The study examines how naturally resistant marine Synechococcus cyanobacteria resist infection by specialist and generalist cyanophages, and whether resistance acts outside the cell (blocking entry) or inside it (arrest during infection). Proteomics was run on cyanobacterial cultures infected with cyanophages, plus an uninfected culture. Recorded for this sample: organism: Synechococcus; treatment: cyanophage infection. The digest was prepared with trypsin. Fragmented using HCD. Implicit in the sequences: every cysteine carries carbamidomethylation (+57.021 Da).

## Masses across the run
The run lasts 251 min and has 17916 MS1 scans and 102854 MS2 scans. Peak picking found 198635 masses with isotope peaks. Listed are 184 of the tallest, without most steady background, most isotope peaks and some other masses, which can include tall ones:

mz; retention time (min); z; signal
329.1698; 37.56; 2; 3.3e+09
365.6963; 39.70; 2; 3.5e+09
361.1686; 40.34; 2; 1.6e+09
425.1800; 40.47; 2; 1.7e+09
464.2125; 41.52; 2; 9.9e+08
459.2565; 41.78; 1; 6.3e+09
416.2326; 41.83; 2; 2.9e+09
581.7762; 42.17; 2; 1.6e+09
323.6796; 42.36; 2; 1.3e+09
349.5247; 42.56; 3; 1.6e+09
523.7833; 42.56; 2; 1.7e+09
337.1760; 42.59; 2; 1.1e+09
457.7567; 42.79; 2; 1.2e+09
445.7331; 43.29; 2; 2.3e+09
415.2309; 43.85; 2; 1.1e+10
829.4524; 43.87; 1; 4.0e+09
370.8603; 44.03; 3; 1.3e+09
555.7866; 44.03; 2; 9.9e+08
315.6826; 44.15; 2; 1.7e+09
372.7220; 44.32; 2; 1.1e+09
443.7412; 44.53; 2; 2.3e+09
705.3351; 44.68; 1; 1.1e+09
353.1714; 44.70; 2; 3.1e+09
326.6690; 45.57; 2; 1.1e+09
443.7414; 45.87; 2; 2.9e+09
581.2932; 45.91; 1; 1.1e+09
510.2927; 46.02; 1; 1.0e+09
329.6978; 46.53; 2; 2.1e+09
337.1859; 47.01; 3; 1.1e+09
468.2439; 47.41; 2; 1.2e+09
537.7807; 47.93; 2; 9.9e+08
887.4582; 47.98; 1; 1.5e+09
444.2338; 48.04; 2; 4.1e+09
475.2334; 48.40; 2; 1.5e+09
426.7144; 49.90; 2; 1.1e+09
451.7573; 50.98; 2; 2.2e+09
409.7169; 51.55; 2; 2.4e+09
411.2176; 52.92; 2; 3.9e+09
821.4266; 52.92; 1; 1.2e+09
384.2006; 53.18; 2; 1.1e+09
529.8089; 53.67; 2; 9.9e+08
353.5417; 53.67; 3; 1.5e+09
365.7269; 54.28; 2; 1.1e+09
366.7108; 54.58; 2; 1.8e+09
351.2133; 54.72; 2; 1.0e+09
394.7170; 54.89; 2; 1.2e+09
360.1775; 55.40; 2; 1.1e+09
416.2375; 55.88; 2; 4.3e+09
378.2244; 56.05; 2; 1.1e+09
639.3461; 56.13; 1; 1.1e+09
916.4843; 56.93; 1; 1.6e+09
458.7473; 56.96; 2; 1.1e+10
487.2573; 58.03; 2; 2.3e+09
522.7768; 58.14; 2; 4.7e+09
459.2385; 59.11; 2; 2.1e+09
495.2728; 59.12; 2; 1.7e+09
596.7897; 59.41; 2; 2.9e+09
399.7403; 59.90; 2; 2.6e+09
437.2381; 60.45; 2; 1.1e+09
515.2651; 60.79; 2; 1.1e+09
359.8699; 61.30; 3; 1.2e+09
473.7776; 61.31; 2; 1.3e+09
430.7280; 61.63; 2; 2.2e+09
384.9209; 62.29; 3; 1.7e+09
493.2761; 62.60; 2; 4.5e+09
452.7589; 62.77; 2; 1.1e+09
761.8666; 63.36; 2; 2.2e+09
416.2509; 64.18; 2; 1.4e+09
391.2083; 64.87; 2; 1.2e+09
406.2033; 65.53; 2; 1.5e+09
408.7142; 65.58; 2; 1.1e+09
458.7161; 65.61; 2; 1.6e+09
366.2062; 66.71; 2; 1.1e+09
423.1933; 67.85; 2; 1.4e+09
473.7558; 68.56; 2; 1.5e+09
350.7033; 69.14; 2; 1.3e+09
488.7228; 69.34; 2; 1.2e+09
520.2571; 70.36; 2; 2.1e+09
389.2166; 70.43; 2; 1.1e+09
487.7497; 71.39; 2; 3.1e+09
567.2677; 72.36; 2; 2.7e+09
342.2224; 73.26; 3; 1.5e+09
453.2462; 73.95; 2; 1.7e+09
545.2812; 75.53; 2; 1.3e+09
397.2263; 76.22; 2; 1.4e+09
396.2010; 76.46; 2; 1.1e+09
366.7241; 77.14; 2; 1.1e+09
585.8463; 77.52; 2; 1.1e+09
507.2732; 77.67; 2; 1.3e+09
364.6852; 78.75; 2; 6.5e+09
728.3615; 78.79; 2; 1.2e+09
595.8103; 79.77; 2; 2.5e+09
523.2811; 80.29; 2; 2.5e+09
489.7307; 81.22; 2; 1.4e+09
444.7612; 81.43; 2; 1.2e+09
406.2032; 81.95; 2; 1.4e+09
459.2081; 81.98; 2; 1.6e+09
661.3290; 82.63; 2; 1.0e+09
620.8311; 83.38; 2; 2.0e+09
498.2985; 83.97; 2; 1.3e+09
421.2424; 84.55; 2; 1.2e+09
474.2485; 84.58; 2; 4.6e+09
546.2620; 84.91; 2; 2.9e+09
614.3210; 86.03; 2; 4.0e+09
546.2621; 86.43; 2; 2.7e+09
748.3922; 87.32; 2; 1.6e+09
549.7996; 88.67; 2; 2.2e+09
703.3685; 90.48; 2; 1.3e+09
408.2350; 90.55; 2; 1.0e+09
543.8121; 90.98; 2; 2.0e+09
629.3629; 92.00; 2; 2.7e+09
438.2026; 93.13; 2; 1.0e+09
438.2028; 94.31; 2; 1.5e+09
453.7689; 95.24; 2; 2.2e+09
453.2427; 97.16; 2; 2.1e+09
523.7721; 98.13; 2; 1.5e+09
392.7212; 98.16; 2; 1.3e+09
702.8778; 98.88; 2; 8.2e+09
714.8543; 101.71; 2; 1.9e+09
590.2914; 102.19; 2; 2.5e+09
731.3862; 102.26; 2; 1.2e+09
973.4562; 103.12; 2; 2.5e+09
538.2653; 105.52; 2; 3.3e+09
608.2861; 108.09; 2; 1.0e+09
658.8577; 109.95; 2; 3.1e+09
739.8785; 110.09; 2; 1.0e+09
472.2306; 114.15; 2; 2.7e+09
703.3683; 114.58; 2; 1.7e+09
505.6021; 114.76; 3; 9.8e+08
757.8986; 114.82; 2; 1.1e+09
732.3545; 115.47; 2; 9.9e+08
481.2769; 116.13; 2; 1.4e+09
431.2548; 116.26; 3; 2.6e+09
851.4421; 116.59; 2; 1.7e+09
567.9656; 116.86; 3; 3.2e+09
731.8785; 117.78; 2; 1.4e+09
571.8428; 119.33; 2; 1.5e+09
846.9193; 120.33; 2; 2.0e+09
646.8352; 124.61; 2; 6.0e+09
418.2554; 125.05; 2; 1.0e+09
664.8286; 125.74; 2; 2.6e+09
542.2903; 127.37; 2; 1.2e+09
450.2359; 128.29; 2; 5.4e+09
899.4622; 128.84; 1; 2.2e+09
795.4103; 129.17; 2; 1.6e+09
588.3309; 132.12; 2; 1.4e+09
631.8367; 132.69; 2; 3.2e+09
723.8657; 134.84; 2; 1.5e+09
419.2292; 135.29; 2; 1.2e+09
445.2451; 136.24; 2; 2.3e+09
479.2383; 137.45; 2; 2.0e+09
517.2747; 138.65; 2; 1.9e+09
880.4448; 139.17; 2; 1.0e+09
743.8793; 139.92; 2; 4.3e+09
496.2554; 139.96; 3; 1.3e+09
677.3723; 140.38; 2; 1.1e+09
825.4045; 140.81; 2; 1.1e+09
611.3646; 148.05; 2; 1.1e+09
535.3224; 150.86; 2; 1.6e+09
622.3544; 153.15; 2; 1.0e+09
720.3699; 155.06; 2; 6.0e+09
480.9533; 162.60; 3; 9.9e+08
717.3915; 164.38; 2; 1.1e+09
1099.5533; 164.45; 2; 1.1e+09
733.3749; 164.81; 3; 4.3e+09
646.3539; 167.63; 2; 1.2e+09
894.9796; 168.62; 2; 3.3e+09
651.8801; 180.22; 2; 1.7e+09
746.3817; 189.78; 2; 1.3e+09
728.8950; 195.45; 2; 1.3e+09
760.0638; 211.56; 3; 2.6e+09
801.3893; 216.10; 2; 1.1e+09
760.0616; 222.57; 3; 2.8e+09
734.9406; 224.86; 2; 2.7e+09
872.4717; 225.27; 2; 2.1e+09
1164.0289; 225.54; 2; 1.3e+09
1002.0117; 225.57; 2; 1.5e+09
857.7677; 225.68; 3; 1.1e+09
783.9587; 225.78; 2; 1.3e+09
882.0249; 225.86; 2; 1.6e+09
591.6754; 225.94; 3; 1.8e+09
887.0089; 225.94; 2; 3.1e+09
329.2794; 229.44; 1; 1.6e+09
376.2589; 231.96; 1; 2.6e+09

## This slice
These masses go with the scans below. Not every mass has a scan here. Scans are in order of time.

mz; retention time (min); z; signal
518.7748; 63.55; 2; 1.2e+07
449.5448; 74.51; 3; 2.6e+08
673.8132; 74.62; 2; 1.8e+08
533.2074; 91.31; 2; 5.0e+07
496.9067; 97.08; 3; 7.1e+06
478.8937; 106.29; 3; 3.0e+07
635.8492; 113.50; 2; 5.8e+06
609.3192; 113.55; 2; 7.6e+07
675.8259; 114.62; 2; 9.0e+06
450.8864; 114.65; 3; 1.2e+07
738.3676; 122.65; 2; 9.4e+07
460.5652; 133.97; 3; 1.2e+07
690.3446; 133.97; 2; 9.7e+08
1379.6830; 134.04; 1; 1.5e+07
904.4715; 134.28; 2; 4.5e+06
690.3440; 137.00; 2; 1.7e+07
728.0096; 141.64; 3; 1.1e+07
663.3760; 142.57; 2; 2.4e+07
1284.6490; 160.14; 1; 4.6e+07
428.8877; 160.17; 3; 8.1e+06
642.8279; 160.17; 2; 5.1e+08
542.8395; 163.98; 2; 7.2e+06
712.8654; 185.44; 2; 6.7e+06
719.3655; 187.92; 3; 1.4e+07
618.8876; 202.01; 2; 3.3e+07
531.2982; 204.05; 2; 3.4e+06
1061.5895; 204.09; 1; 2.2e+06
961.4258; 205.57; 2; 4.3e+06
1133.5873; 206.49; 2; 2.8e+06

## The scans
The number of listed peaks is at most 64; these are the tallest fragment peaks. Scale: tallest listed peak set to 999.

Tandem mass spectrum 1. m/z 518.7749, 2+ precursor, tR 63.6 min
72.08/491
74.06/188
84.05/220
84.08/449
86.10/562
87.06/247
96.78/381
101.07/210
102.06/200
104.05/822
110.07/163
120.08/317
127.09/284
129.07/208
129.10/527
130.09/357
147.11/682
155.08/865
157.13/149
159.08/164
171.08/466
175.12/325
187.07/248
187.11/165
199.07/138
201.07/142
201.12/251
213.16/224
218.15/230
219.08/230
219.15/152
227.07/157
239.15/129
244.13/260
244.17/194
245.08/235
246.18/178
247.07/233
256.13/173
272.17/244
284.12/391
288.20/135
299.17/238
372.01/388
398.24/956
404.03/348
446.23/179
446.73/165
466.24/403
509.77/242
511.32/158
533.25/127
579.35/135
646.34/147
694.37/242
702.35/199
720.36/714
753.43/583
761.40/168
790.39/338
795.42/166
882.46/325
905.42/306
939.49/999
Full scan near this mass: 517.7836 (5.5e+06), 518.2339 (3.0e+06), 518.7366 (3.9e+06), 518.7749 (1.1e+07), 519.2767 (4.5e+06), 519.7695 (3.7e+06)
Peak labels:
147.11,y1 +K
244.17,y2 +P
398.24,y4 +PG
511.32,y5 +L
753.43,y8 +GGQ
882.46,y9 +E
939.49,y10 +G
155.08,b2 +PG
284.12,b3 +E
129.10,y1-H2O
130.09,y1-NH3
127.09,a2
256.13,a3
509.77,p-H2O²⁺
299.17,GQL internal
84.05,immonium E-H2O
84.08,immonium K-NH3
86.10,immonium L/I
101.07,immonium Q
102.06,immonium E
Rank 1: PGEGGQLPGPK, 99%

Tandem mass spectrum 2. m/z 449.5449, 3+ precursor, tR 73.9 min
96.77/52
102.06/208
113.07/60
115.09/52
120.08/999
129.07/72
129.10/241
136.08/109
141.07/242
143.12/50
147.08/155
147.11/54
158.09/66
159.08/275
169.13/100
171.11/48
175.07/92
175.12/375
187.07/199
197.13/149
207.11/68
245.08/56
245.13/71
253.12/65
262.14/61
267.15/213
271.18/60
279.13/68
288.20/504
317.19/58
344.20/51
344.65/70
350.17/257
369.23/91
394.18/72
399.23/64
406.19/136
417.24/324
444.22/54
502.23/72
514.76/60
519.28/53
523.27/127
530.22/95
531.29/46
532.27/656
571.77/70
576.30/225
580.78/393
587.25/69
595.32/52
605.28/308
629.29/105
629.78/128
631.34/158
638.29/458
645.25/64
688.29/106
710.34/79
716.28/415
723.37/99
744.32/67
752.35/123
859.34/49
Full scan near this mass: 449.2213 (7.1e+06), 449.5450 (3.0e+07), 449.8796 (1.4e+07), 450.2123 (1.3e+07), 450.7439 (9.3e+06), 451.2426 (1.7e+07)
Peak labels:
175.12,y1 +R
288.20,y2 +L
417.24,y3 +E
532.27,y4 +D
631.34,y5 +V
523.27,y8²⁺ +REE
580.78,y9²⁺ +D
638.29,y10²⁺ +D
187.07,b2 +AD
587.25,b5 +DRE
716.28,b6 +E
530.22,b9²⁺ +VDE
158.09,y1-NH3
271.18,y2-NH3
399.23,y3-H2O
514.76,y8-NH3²⁺
571.77,y9-H2O²⁺
629.29,y10-H2O²⁺
629.78,y10-NH3²⁺
159.08,a2
688.29,a6
245.08,DE internal
102.06,immonium E
Rank 1: ADDREEVDELR, 99%

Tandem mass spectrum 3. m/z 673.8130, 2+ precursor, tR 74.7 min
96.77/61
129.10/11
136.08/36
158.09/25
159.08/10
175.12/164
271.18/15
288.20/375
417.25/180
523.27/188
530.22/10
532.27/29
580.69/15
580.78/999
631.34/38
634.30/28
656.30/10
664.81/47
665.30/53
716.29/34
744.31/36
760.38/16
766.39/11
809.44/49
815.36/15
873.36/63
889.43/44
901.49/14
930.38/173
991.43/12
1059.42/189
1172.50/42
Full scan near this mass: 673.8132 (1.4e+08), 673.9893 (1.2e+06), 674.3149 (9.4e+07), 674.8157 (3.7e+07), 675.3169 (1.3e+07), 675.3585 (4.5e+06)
Same neutral mass as scan 2, in a different charge state. Shared peaks include scan 2's b9²⁺, y1, y2, y3, y4, y5, y8²⁺ and y9²⁺.
Peak labels:
175.12,y1 +R
288.20,y2 +L
417.25,y3 +E
532.27,y4 +D
631.34,y5 +V
760.38,y6 +E
889.43,y7 +E
523.27,y8²⁺ +R
580.78,y9²⁺ +D
716.29,b6
815.36,b7 +V
930.38,b8 +D
1059.42,b9 +E
530.22,b9²⁺
1172.50,b10 +L
158.09,y1-NH3
271.18,y2-NH3
159.08,a2
664.81,p-H2O²⁺
665.30,p-NH3²⁺
Rank 1: ADDREEVDELR, 99%

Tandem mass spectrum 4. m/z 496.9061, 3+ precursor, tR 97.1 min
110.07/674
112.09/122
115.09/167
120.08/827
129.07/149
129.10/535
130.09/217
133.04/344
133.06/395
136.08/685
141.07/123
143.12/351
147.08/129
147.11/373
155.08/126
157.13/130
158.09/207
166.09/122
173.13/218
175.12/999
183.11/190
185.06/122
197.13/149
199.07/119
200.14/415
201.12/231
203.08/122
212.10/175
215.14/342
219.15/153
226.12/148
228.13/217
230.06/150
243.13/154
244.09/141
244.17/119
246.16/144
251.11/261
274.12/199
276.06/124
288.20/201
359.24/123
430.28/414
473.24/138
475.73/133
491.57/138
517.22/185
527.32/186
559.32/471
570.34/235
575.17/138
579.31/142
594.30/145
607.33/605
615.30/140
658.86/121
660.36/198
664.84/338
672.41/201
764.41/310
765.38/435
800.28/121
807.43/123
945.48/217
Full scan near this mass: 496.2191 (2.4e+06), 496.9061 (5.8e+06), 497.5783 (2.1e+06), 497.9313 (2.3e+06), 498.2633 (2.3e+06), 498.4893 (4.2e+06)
Peak labels:
175.12,y1 +R
288.20,y2 +L
359.24,y3 +A
430.28,y4 +A
559.32,y5 +E
672.41,y6 +L
607.33,y10²⁺
664.84,y11²⁺ +D
276.06,b2 +CD
158.09,y1-NH3
575.17,b4-NH3
800.28,b6-NH3
133.04,a1
112.09,immonium R-NH3
Rank 1: CDCRPQLEAALR, 99%

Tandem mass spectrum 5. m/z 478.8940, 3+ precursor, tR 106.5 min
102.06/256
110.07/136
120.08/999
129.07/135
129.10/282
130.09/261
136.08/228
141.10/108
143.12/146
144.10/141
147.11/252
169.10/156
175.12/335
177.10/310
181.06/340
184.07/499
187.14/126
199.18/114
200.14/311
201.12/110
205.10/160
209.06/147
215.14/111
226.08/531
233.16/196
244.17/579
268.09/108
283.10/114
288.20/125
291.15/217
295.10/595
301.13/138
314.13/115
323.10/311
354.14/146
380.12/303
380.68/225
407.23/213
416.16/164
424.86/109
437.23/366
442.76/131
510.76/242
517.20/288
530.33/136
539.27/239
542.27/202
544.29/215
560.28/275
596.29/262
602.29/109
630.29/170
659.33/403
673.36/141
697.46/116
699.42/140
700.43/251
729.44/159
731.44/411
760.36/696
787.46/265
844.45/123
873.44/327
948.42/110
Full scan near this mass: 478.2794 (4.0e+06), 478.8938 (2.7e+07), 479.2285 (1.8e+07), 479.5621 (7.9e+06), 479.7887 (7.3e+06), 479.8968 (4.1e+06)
Peak labels:
147.11,y1 +K
244.17,y2 +P
407.23,y3 +Y
544.29,y4 +H
760.36,y6 +TD
380.68,y6²⁺
873.44,y7 +L
437.23,y7²⁺
510.76,y8²⁺ +F
539.27,y9²⁺ +G
596.29,y11²⁺ +GG
129.10,y1-H2O
130.09,y1-NH3
226.08,b2-H2O
283.10,b3-H2O
102.06,a1
354.14,TDH internal
416.16,DHY internal
517.20,TDHY internal
110.07,immonium H
120.08,immonium F
136.08,immonium Y
Rank 1: ENGGGFLTDHYPK, 99%

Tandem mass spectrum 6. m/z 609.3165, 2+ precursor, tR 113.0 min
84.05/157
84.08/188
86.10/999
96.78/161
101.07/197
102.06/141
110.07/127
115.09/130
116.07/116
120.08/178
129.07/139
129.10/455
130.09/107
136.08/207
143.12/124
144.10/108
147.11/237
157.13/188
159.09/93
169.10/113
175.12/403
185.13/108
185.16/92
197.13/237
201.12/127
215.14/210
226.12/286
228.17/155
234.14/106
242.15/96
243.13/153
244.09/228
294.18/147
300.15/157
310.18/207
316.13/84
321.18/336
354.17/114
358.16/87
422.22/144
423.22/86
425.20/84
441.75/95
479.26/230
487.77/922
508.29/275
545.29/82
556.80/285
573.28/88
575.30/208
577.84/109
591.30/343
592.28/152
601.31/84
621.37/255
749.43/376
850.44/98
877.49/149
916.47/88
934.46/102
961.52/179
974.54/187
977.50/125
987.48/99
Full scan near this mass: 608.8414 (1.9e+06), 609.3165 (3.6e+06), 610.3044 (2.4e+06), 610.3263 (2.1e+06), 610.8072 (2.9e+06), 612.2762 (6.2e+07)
Peak labels:
175.12,y1 +R
508.29,y4 +SFV
621.37,y5 +L
749.43,y6 +Q
877.49,y7 +Q
974.54,y8 +P
487.77,y8²⁺
545.29,y9²⁺ +D
129.07,b2 +AG
244.09,b3 +D
479.26,y8-NH3²⁺
101.07,a2
354.17,PQQ internal
84.05,immonium Q-NH3
86.10,immonium L/I
120.08,immonium F
Rank 1: AGDPQQLSFVR, 99%

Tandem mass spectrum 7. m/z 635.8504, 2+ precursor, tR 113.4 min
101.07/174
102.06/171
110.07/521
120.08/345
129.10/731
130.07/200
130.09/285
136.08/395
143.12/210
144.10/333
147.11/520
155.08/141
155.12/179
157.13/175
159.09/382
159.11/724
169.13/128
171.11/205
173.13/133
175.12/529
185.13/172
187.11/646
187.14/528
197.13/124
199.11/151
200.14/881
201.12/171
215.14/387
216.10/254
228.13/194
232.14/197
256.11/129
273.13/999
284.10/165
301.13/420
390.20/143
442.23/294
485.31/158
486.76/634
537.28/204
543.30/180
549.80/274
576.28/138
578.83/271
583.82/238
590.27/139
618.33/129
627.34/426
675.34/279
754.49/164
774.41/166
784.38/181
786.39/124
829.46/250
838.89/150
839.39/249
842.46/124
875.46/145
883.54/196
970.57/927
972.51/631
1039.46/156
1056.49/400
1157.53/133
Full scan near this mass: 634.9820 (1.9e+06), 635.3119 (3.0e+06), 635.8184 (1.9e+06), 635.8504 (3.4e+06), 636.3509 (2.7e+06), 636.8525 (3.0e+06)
Peak labels:
147.11,y1 +K
485.31,y4 +PQL
754.49,y6 +LR
883.54,y7 +E
970.57,y8 +S
578.83,y9²⁺ +W
301.13,b2 +NW
786.39,b6
442.23,b7²⁺ +P
129.10,y1-H2O
130.09,y1-NH3
284.10,b2-NH3
273.13,a2
627.34,p-NH3²⁺
101.07,immonium Q
102.06,immonium E
159.09,immonium W
Rank 1: NWSELRPQLK, 99%

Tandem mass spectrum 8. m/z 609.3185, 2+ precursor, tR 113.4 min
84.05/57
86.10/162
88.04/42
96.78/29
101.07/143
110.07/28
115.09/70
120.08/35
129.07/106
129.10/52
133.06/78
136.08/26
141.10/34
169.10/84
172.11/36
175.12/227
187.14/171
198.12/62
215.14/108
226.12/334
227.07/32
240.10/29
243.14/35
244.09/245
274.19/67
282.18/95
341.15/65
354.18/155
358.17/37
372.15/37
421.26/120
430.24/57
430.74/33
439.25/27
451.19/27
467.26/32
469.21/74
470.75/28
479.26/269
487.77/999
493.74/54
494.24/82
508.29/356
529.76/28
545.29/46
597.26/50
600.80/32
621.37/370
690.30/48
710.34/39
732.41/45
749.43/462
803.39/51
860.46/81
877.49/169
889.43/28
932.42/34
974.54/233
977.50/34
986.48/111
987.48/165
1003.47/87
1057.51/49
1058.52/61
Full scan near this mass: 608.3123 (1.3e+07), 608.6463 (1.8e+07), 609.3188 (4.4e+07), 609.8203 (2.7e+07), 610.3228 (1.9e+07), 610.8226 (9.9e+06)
Same precursor as scan 6 and at about the same time. The peaks in common include scan 6's y1, y4, y5, y6, y7, y8, y8²⁺ and y9²⁺.
Peak labels:
175.12,y1 +R
274.19,y2 +V
421.26,y3 +F
508.29,y4 +S
621.37,y5 +L
749.43,y6 +Q
877.49,y7 +Q
439.25,y7²⁺
974.54,y8 +P
487.77,y8²⁺
545.29,y9²⁺ +D
129.07,b2 +AG
244.09,b3 +D
341.15,b4 +P
469.21,b5 +Q
597.26,b6 +Q
710.34,b7 +L
732.41,y6-NH3
860.46,y7-NH3
430.24,y7-H2O²⁺
430.74,y7-NH3²⁺
479.26,y8-NH3²⁺
451.19,b5-H2O
101.07,a2
600.80,p-NH3²⁺
198.12,PQ-CO internal
226.12,PQ internal
354.18,PQQ internal
467.26,PQQL internal
84.05,immonium Q-NH3
86.10,immonium L/I
88.04,immonium D
120.08,immonium F
Rank 1: AGDPQQLSFVR, 99%

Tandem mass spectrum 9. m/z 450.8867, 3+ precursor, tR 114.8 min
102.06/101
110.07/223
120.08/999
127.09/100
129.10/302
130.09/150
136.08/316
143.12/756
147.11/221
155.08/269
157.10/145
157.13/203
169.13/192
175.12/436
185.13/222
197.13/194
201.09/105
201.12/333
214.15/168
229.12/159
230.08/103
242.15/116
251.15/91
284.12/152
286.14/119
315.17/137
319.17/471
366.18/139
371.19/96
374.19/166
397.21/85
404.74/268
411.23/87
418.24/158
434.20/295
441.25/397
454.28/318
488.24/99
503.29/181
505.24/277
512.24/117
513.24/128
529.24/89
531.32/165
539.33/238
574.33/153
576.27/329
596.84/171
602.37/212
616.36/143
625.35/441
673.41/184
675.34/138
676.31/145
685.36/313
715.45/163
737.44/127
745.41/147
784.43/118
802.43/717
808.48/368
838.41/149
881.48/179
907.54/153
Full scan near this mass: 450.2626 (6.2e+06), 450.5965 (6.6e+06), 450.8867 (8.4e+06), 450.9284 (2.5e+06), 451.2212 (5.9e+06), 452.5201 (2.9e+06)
Peak labels:
175.12,y1 +R
319.17,y3 +GS
434.20,y4 +D
505.24,y5 +A
576.27,y6 +A
675.34,y7 +V
838.41,y8 +Y
488.24,y9²⁺ +H
513.24,b4
676.31,b5 +Y
242.15,VAA internal
366.18,DLH internal
529.24,DLHY internal
110.07,immonium H
120.08,immonium F
136.08,immonium Y
Rank 1: FDLHYVAADGSR, 99%

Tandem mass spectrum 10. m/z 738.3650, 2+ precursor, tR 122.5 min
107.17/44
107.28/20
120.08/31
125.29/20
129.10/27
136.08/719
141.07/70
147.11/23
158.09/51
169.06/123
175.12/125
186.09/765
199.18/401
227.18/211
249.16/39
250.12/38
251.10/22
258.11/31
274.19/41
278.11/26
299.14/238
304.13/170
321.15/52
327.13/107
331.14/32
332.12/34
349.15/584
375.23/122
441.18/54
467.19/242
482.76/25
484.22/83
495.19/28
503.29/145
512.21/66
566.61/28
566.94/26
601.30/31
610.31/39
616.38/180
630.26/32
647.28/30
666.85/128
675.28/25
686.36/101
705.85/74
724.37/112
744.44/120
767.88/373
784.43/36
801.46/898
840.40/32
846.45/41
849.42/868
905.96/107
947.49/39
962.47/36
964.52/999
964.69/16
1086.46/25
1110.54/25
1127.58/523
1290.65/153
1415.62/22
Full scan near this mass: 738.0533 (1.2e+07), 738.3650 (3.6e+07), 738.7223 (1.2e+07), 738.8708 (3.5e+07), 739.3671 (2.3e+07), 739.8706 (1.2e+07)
Peak labels:
175.12,y1 +R
274.19,y2 +V
375.23,y3 +T
503.29,y4 +Q
616.38,y5 +L
744.44,y6 +Q
801.46,y7 +G
964.52,y8 +Y
482.76,y8²⁺
1127.58,y9 +Y
1290.65,y10 +Y
186.09,b2 +AN
349.15,b3 +Y
512.21,b4 +Y
675.28,b5 +Y
784.43,y7-NH3
947.49,y8-NH3
169.06,b2-NH3
331.14,b3-H2O
332.12,b3-NH3
495.19,b4-NH3
158.09,a2
321.15,a3
484.22,a4
647.28,a5
250.12,NY-CO internal
278.11,NY internal
299.14,YY-CO internal
327.13,YY internal
441.18,NYY internal
136.08,immonium Y
Rank 1: ANYYYGQLQTVR, 99%

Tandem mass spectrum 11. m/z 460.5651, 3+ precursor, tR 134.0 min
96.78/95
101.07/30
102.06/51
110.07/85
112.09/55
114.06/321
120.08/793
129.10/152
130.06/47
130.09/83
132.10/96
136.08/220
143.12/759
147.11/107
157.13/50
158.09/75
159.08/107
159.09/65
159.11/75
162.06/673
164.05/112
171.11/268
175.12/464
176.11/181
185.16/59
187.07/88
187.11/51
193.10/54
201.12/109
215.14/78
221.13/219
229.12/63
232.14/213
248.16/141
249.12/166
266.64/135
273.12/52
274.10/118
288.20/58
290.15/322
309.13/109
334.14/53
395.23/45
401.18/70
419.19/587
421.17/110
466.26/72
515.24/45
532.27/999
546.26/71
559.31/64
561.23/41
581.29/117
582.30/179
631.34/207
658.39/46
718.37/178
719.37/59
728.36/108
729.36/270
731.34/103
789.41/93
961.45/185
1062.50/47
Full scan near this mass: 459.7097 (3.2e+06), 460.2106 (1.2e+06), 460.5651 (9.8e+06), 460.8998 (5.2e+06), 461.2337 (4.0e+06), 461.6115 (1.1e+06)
Peak labels:
175.12,y1 +R
290.15,y2 +D
419.19,y3 +E
532.27,y4 +L
266.64,y4²⁺
631.34,y5 +V
718.37,y6 +S
789.41,y7 +A
961.45,y9 +GD
1062.50,y10 +T
171.11,b2 +AV
158.09,y1-NH3
273.12,y2-NH3
401.18,y3-H2O
515.24,y4-NH3
731.34,b8-H2O
143.12,a2
159.08,TG internal
159.11,SV-CO internal
187.07,DA internal
187.11,SV internal
221.13,FT-CO internal
249.12,FT internal
421.17,FTGD internal
102.06,immonium E
112.09,immonium R-NH3
120.08,immonium F
Rank 1: AVFTGDASVLEDR, 99%

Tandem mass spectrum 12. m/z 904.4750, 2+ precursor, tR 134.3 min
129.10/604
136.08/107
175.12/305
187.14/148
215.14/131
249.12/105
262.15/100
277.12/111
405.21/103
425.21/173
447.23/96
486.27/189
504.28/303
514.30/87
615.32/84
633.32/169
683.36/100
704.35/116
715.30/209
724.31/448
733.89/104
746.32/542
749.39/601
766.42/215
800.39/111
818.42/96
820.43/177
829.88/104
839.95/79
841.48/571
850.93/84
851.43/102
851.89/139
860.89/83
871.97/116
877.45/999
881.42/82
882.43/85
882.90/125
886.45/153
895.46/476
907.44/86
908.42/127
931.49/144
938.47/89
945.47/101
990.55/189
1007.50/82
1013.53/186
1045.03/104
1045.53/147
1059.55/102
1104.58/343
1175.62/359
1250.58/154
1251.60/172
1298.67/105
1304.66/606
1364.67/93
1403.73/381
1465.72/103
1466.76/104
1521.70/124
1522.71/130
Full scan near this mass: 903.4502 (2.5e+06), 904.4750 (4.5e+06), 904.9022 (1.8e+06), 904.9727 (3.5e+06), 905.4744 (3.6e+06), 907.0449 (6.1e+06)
Peak labels:
175.12,y1 +R
425.21,y3 +SY
749.39,y6 +PQV
820.43,y7 +A
877.45,y8 +G
990.55,y9 +I
1104.58,y10 +N
1175.62,y11 +A
1304.66,y12 +E
1403.73,y13 +V
766.42,y14²⁺ +K
839.95,y15²⁺ +F
277.12,b2 +EF
405.21,b3 +K
504.28,b4 +V
633.32,b5 +E
704.35,b6 +A
931.49,b8 +NI
1059.55,b10 +GA
486.27,b4-H2O
615.32,b5-H2O
800.39,b7-H2O
683.36,b13-H2O²⁺
249.12,a2
895.46,p-H2O²⁺
136.08,immonium Y
Rank 1: EFKVEANIGAPQVSYR, 99%

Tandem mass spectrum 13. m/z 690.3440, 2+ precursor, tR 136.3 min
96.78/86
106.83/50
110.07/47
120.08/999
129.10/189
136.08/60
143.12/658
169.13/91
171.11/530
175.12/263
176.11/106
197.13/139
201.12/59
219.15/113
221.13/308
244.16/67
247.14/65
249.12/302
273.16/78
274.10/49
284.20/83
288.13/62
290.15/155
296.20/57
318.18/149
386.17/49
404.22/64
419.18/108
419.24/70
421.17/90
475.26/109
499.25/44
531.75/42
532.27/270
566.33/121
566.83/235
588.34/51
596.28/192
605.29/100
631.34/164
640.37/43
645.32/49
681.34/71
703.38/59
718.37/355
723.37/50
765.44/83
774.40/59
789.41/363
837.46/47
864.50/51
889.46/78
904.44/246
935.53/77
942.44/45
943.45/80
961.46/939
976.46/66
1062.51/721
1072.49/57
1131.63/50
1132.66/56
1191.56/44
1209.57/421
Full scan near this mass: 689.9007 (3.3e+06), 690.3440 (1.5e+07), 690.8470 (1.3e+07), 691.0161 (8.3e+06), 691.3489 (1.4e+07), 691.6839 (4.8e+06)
Same neutral mass as scan 11, in a different charge state, but 2 min later. Recurring here: scan 11's y1, y2, y4, y5, y6, y7, y9 and y10.
Peak labels:
175.12,y1 +R
290.15,y2 +D
532.27,y4 +LE
631.34,y5 +V
718.37,y6 +S
789.41,y7 +A
904.44,y8 +D
961.46,y9 +G
1062.51,y10 +T
531.75,y10²⁺
1209.57,y11 +F
605.29,y11²⁺
171.11,b2 +AV
318.18,b3 +F
943.45,y9-H2O
1191.56,y11-H2O
596.28,y11-H2O²⁺
143.12,a2
681.34,p-H2O²⁺
219.15,VF-CO internal
221.13,FT-CO internal
247.14,VF internal
249.12,FT internal
274.10,TGD internal
421.17,FTGD internal
120.08,immonium F
Rank 1: AVFTGDASVLEDR, 99%

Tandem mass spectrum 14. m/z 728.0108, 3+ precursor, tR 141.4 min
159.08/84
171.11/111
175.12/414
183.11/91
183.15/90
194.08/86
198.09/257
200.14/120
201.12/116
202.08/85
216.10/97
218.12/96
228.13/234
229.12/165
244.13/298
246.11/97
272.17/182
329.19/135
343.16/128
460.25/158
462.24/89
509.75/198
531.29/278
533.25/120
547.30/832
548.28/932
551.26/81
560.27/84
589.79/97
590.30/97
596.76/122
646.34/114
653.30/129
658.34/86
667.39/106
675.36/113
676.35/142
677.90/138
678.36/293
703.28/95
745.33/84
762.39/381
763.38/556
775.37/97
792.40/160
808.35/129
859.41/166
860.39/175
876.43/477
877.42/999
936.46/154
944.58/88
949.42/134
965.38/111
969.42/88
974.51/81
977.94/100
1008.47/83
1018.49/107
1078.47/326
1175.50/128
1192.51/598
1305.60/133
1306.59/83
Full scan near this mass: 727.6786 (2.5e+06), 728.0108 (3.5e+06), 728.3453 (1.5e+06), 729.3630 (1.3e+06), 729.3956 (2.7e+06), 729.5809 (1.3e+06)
Peak labels:
175.12,y1 +R
547.30,y4 +PFQ
675.36,y5 +Q
762.39,y6 +S
876.43,y7 +N
228.13,b3 +GGL
343.16,b4 +D
949.42,b9
1078.47,b10 +E
1192.51,b11 +N
596.76,b11²⁺
1305.60,b12 +I
653.30,b12²⁺
859.41,y7-NH3
1175.50,b11-NH3
745.33,b14-NH3²⁺
200.14,a3
676.35,y5 M+1
Rank 1: GGLDFTKDDENINSQPFQR with an M+1 precursor, 50%; GGLDFTKDDENIN[+0.9840]SQPFQR, 35%

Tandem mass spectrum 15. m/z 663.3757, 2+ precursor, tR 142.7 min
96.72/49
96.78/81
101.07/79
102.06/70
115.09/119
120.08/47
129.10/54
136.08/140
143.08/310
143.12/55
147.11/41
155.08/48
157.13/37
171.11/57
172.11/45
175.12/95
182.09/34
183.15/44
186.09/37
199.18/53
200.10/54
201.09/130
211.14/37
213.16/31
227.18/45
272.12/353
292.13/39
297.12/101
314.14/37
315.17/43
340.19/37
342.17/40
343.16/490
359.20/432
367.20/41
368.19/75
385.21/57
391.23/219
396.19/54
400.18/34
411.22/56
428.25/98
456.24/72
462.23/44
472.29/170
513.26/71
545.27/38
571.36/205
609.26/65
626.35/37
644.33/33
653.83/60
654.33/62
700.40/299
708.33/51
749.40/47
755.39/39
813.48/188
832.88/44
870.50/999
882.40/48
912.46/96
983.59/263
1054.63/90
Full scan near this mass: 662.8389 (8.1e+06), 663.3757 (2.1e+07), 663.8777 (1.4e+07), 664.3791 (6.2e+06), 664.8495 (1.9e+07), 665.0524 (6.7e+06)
Peak labels:
175.12,y1 +R
359.20,y3 +PS
472.29,y4 +I
571.36,y5 +V
700.40,y6 +E
813.48,y7 +I
870.50,y8 +G
983.59,y9 +L
143.08,b2 +AA
343.16,b4 +AE
456.24,b5 +L
513.26,b6 +G
626.35,b7 +I
755.39,b8 +E
342.17,y3-NH3
115.09,a2
315.17,a4
428.25,a5
143.12,LG-CO internal
171.11,LG internal
183.15,IP-CO internal
201.09,AE internal
211.14,IP internal
213.16,VI internal
272.12,AAE internal
385.21,AAEL internal
102.06,immonium E
Rank 1: AAAELGIEVIPSR, 70%; AAEALGIEVIPSR, 30%
These differ by one swap of neighbours.

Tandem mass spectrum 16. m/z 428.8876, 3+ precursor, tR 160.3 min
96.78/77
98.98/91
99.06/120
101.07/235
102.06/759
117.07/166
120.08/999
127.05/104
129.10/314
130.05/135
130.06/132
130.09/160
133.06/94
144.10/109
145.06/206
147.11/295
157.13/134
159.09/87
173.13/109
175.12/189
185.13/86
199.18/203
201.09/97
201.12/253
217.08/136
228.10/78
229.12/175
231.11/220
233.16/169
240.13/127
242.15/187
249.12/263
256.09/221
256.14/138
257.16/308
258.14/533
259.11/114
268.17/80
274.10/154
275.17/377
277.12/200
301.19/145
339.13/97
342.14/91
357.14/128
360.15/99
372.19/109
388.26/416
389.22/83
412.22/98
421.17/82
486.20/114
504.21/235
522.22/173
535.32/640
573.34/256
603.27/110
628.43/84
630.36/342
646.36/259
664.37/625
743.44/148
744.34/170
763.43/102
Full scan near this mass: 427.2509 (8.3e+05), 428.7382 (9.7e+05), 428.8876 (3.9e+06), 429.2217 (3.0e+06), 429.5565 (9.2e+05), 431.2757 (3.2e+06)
Peak labels:
147.11,y1 +K
275.17,y2 +Q
388.26,y3 +L
535.32,y4 +F
268.17,y4²⁺
664.37,y5 +E
763.43,y6 +V
145.06,b2 +GS
274.10,b3 +E
421.17,b4 +F
522.22,b5 +T
129.10,y1-H2O
130.09,y1-NH3
257.16,y2-H2O
258.14,y2-NH3
646.36,y5-H2O
127.05,b2-H2O
256.09,b3-H2O
504.21,b5-H2O
603.27,b6-H2O
117.07,a2
173.13,TV-CO internal
201.12,TV internal
217.08,SE internal
229.12,VE internal
231.11,FT-H2O internal
242.15,LQ internal
249.12,FT internal
259.11,EF-H2O internal
277.12,EF internal
389.22,FLQ internal
101.07,immonium Q
102.06,immonium E
120.08,immonium F
Rank 1: GSEFTVEFLQK, 99%

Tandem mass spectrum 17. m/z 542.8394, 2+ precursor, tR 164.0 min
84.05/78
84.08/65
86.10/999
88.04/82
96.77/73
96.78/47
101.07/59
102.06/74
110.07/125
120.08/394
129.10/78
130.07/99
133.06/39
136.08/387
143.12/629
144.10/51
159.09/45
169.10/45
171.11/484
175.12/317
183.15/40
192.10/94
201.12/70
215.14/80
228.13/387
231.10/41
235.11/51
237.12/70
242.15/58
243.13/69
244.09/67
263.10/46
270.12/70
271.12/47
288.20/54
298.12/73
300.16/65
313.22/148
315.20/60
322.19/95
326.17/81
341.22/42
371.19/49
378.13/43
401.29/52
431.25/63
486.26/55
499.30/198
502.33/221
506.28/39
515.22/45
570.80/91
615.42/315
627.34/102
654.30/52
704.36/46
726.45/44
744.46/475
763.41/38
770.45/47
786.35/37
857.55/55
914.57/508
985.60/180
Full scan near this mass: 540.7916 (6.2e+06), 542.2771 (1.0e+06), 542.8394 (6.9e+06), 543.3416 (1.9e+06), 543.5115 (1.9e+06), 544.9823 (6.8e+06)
Peak labels:
175.12,y1 +R
288.20,y2 +I
401.29,y3 +L
502.33,y4 +T
615.42,y5 +I
744.46,y6 +E
857.55,y7 +L
914.57,y8 +G
985.60,y9 +A
171.11,b2 +VA
228.13,b3 +G
341.22,b4 +L
726.45,y6-H2O
143.12,a2
313.22,a4
215.14,IT internal
242.15,AGL internal
243.13,LE internal
300.16,GLE internal
371.19,AGLE internal
84.05,immonium E-H2O
86.10,immonium L/I
102.06,immonium E
Rank 1: VAGLEITLIR, 99%

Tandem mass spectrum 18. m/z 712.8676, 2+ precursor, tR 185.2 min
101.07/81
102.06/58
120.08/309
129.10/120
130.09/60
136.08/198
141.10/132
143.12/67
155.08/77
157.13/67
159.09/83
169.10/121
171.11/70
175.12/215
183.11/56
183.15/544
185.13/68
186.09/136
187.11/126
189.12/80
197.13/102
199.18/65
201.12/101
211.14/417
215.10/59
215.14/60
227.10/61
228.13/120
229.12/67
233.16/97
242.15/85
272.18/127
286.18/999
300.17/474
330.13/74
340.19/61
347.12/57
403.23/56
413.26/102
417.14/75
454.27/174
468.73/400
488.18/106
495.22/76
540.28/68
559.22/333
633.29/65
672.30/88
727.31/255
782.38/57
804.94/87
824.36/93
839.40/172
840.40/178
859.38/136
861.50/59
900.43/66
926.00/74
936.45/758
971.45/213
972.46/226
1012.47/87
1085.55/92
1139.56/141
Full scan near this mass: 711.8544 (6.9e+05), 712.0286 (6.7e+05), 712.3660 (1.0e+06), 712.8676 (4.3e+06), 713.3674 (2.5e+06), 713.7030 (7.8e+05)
Peak labels:
189.12,y2 +LG
286.18,y3 +P
454.27,y5 +PA
1012.47,y11
300.17,b2 +IW
413.26,b3 +L
900.43,b8
1139.56,b11 +APA
171.11,y2-H2O
840.40,y9-H2O
272.18,a2
417.14,PGDM[+15.9949] internal
488.18,PGDM[+15.9949]A internal
559.22,PGDM[+15.9949]AA internal
159.09,immonium W
Rank 1: IWLPGDM[+15.9949]AAPAPLG, 75%

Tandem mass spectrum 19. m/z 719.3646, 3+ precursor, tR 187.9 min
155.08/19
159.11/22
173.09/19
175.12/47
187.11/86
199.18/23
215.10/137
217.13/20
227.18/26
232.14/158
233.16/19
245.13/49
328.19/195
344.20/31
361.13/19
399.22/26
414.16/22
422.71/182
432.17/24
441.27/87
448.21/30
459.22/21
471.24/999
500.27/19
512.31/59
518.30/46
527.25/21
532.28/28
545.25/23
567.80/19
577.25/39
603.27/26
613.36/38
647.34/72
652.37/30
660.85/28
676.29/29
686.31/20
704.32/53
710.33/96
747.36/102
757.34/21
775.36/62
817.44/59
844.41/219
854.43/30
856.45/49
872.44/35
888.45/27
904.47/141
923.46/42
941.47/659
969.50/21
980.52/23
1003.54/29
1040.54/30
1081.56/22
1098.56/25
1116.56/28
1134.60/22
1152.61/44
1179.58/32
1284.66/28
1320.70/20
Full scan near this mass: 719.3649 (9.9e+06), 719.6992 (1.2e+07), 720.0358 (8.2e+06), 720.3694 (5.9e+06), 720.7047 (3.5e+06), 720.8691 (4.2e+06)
Peak labels:
175.12,y1 +R
232.14,y2 +G
448.21,y4 +TD
747.36,y7 +GIE
844.41,y8 +P
422.71,y8²⁺
941.47,y9 +P
471.24,y9²⁺
1040.54,y10 +V
1284.66,y12 +PF
215.10,b2 +DV
328.19,b3 +I
441.27,b4 +L
512.31,b5 +A
613.36,b6 +T
872.44,b9 +GSD
1116.56,b11 +PF
923.46,y9-H2O
652.37,b7-H2O
854.43,b9-H2O
187.11,a2
155.08,PG internal
173.09,AT internal
199.18,IL-CO internal
217.13,PF-CO internal
227.18,IL internal
245.13,PF internal
344.20,PFV internal
361.13,TGSD internal
459.22,DPFV internal
Rank 1: DVILATGSDPFVPPGIETDGR, 99%

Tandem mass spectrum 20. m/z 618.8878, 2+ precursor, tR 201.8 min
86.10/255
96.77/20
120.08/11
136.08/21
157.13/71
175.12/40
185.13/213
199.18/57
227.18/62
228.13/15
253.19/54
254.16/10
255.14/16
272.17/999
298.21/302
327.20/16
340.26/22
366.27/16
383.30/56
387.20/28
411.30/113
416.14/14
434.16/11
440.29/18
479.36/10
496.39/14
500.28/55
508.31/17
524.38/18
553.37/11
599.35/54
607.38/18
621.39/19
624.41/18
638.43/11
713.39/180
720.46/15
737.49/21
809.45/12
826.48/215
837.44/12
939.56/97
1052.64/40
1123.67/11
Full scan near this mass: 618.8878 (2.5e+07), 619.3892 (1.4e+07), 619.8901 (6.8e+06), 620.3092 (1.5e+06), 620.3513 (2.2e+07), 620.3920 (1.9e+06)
Peak labels:
175.12,y1 +R
272.17,y2 +P
387.20,y3 +D
500.28,y4 +I
599.35,y5 +V
713.39,y6 +N
826.48,y7 +L
939.56,y8 +L
1052.64,y9 +L
1123.67,y10 +A
185.13,b2 +LA
298.21,b3 +L
411.30,b4 +L
524.38,b5 +L
638.43,b6 +N
737.49,b7 +V
254.16,y2-H2O
255.14,y2-NH3
809.45,y7-NH3
621.39,b6-NH3
720.46,b7-NH3
157.13,a2
383.30,a4
496.39,a5
199.18,LL-CO internal
227.18,LL internal
228.13,LN internal
327.20,LNV internal
340.26,LLL internal
440.29,LLNV internal
86.10,immonium L/I
Rank 1: LALLLNVIDPR, 99%

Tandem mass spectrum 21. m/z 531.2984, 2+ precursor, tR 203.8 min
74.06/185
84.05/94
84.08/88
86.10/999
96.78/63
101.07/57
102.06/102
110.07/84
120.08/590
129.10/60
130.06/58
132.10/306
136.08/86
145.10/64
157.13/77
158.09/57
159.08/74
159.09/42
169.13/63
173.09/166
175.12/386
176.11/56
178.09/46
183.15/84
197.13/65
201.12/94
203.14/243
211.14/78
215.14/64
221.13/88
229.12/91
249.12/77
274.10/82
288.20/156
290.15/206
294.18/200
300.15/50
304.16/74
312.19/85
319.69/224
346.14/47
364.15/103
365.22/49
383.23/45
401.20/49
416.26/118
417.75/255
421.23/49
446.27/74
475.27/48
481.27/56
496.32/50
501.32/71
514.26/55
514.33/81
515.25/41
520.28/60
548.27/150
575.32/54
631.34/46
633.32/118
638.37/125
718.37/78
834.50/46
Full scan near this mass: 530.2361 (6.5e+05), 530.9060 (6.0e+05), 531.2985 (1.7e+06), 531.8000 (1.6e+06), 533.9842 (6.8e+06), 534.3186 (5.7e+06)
Peak labels:
132.10,y1 +L
203.14,y2 +A
514.33,y5 +PLT
249.12,b2 +FT
364.15,b3 +D
548.27,b5 +LA
496.32,y5-H2O
346.14,b3-H2O
221.13,a2
520.28,a5
294.18,PLT-H2O internal
300.15,DLA internal
312.19,PLT internal
383.23,APLT internal
401.20,TDLA internal
74.06,immonium T
86.10,immonium L/I
120.08,immonium F
Rank 1: FTDLAPLTAL, 98%

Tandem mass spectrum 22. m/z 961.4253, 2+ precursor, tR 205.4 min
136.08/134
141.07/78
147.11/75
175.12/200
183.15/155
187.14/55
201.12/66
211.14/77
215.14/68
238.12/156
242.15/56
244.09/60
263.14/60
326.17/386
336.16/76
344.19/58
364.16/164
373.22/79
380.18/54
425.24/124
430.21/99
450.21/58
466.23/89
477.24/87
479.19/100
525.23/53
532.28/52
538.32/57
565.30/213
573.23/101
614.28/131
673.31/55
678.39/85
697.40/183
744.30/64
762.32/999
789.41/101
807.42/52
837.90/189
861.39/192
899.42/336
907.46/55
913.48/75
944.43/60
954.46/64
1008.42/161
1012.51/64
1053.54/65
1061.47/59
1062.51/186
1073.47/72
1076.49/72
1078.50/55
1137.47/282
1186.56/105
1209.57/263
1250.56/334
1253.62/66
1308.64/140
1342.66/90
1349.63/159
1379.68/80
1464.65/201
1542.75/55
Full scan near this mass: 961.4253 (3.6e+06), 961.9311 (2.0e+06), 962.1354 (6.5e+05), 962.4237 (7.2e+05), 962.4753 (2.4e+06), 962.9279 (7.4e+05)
Peak labels:
147.11,y1 +K
364.16,y3 +GC
479.19,y4 +D
762.32,y6 +PW
861.39,y7 +V
1008.42,y8 +M[+15.9949]
1137.47,y9 +E
1250.56,y10 +L
1349.63,y11 +V
1464.65,y12 +D
573.23,b5
1061.47,b9
744.30,y6-H2O
944.43,y8-CH4SO
1073.47,y9-CH4SO
1186.56,y10-CH4SO
Rank 1: ACP[+15.9949]LDVLEM[+15.9949]VPWDGCK, 45%

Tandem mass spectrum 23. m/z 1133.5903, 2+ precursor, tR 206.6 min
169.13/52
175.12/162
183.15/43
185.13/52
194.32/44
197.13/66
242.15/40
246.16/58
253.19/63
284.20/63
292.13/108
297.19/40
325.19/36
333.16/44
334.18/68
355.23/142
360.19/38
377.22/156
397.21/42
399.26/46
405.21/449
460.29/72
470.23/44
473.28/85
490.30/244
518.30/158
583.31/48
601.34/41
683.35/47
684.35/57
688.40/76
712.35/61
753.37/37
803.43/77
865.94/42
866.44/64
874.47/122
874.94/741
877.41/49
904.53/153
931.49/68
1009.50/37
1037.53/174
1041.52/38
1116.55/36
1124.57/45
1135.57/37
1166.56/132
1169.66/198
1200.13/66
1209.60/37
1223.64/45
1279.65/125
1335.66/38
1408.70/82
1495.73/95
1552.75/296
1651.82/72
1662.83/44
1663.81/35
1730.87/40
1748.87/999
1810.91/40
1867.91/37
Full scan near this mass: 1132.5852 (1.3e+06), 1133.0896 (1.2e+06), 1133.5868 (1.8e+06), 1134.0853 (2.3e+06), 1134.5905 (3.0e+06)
Peak labels: -
Rank 1: unassigned

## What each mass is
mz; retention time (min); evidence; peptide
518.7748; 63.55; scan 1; PGEGGQLPGPK
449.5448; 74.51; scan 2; ADDREEVDELR
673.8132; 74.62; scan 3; ADDREEVDELR
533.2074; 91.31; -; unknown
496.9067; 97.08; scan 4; CDCRPQLEAALR
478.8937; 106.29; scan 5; ENGGGFLTDHYPK
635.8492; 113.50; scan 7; NWSELRPQLK
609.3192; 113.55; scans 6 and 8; AGDPQQLSFVR
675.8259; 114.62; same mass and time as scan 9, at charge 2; FDLHYVAADGSR
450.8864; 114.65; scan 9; FDLHYVAADGSR
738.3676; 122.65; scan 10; ANYYYGQLQTVR
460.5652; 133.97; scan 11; AVFTGDASVLEDR
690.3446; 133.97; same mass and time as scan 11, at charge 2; AVFTGDASVLEDR
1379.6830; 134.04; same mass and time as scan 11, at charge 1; AVFTGDASVLEDR
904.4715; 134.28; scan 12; EFKVEANIGAPQVSYR
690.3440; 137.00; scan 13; AVFTGDASVLEDR
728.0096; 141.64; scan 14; GGLDFTKDDENINSQPFQR with an M+1 precursor (modification uncertain)
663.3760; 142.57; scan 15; AAAELGIEVIPSR (uncertain)
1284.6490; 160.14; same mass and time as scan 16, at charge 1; GSEFTVEFLQK
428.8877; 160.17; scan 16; GSEFTVEFLQK
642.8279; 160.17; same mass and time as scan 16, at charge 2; GSEFTVEFLQK
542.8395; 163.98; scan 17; VAGLEITLIR
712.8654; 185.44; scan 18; IWLPGDM[+15.9949]AAPAPLG (uncertain)
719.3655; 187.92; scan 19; DVILATGSDPFVPPGIETDGR
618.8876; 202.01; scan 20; LALLLNVIDPR
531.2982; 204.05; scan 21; FTDLAPLTAL
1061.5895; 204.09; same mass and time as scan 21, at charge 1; FTDLAPLTAL
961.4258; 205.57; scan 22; ACP[+15.9949]LDVLEM[+15.9949]VPWDGCK (only a guess)
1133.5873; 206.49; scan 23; unknown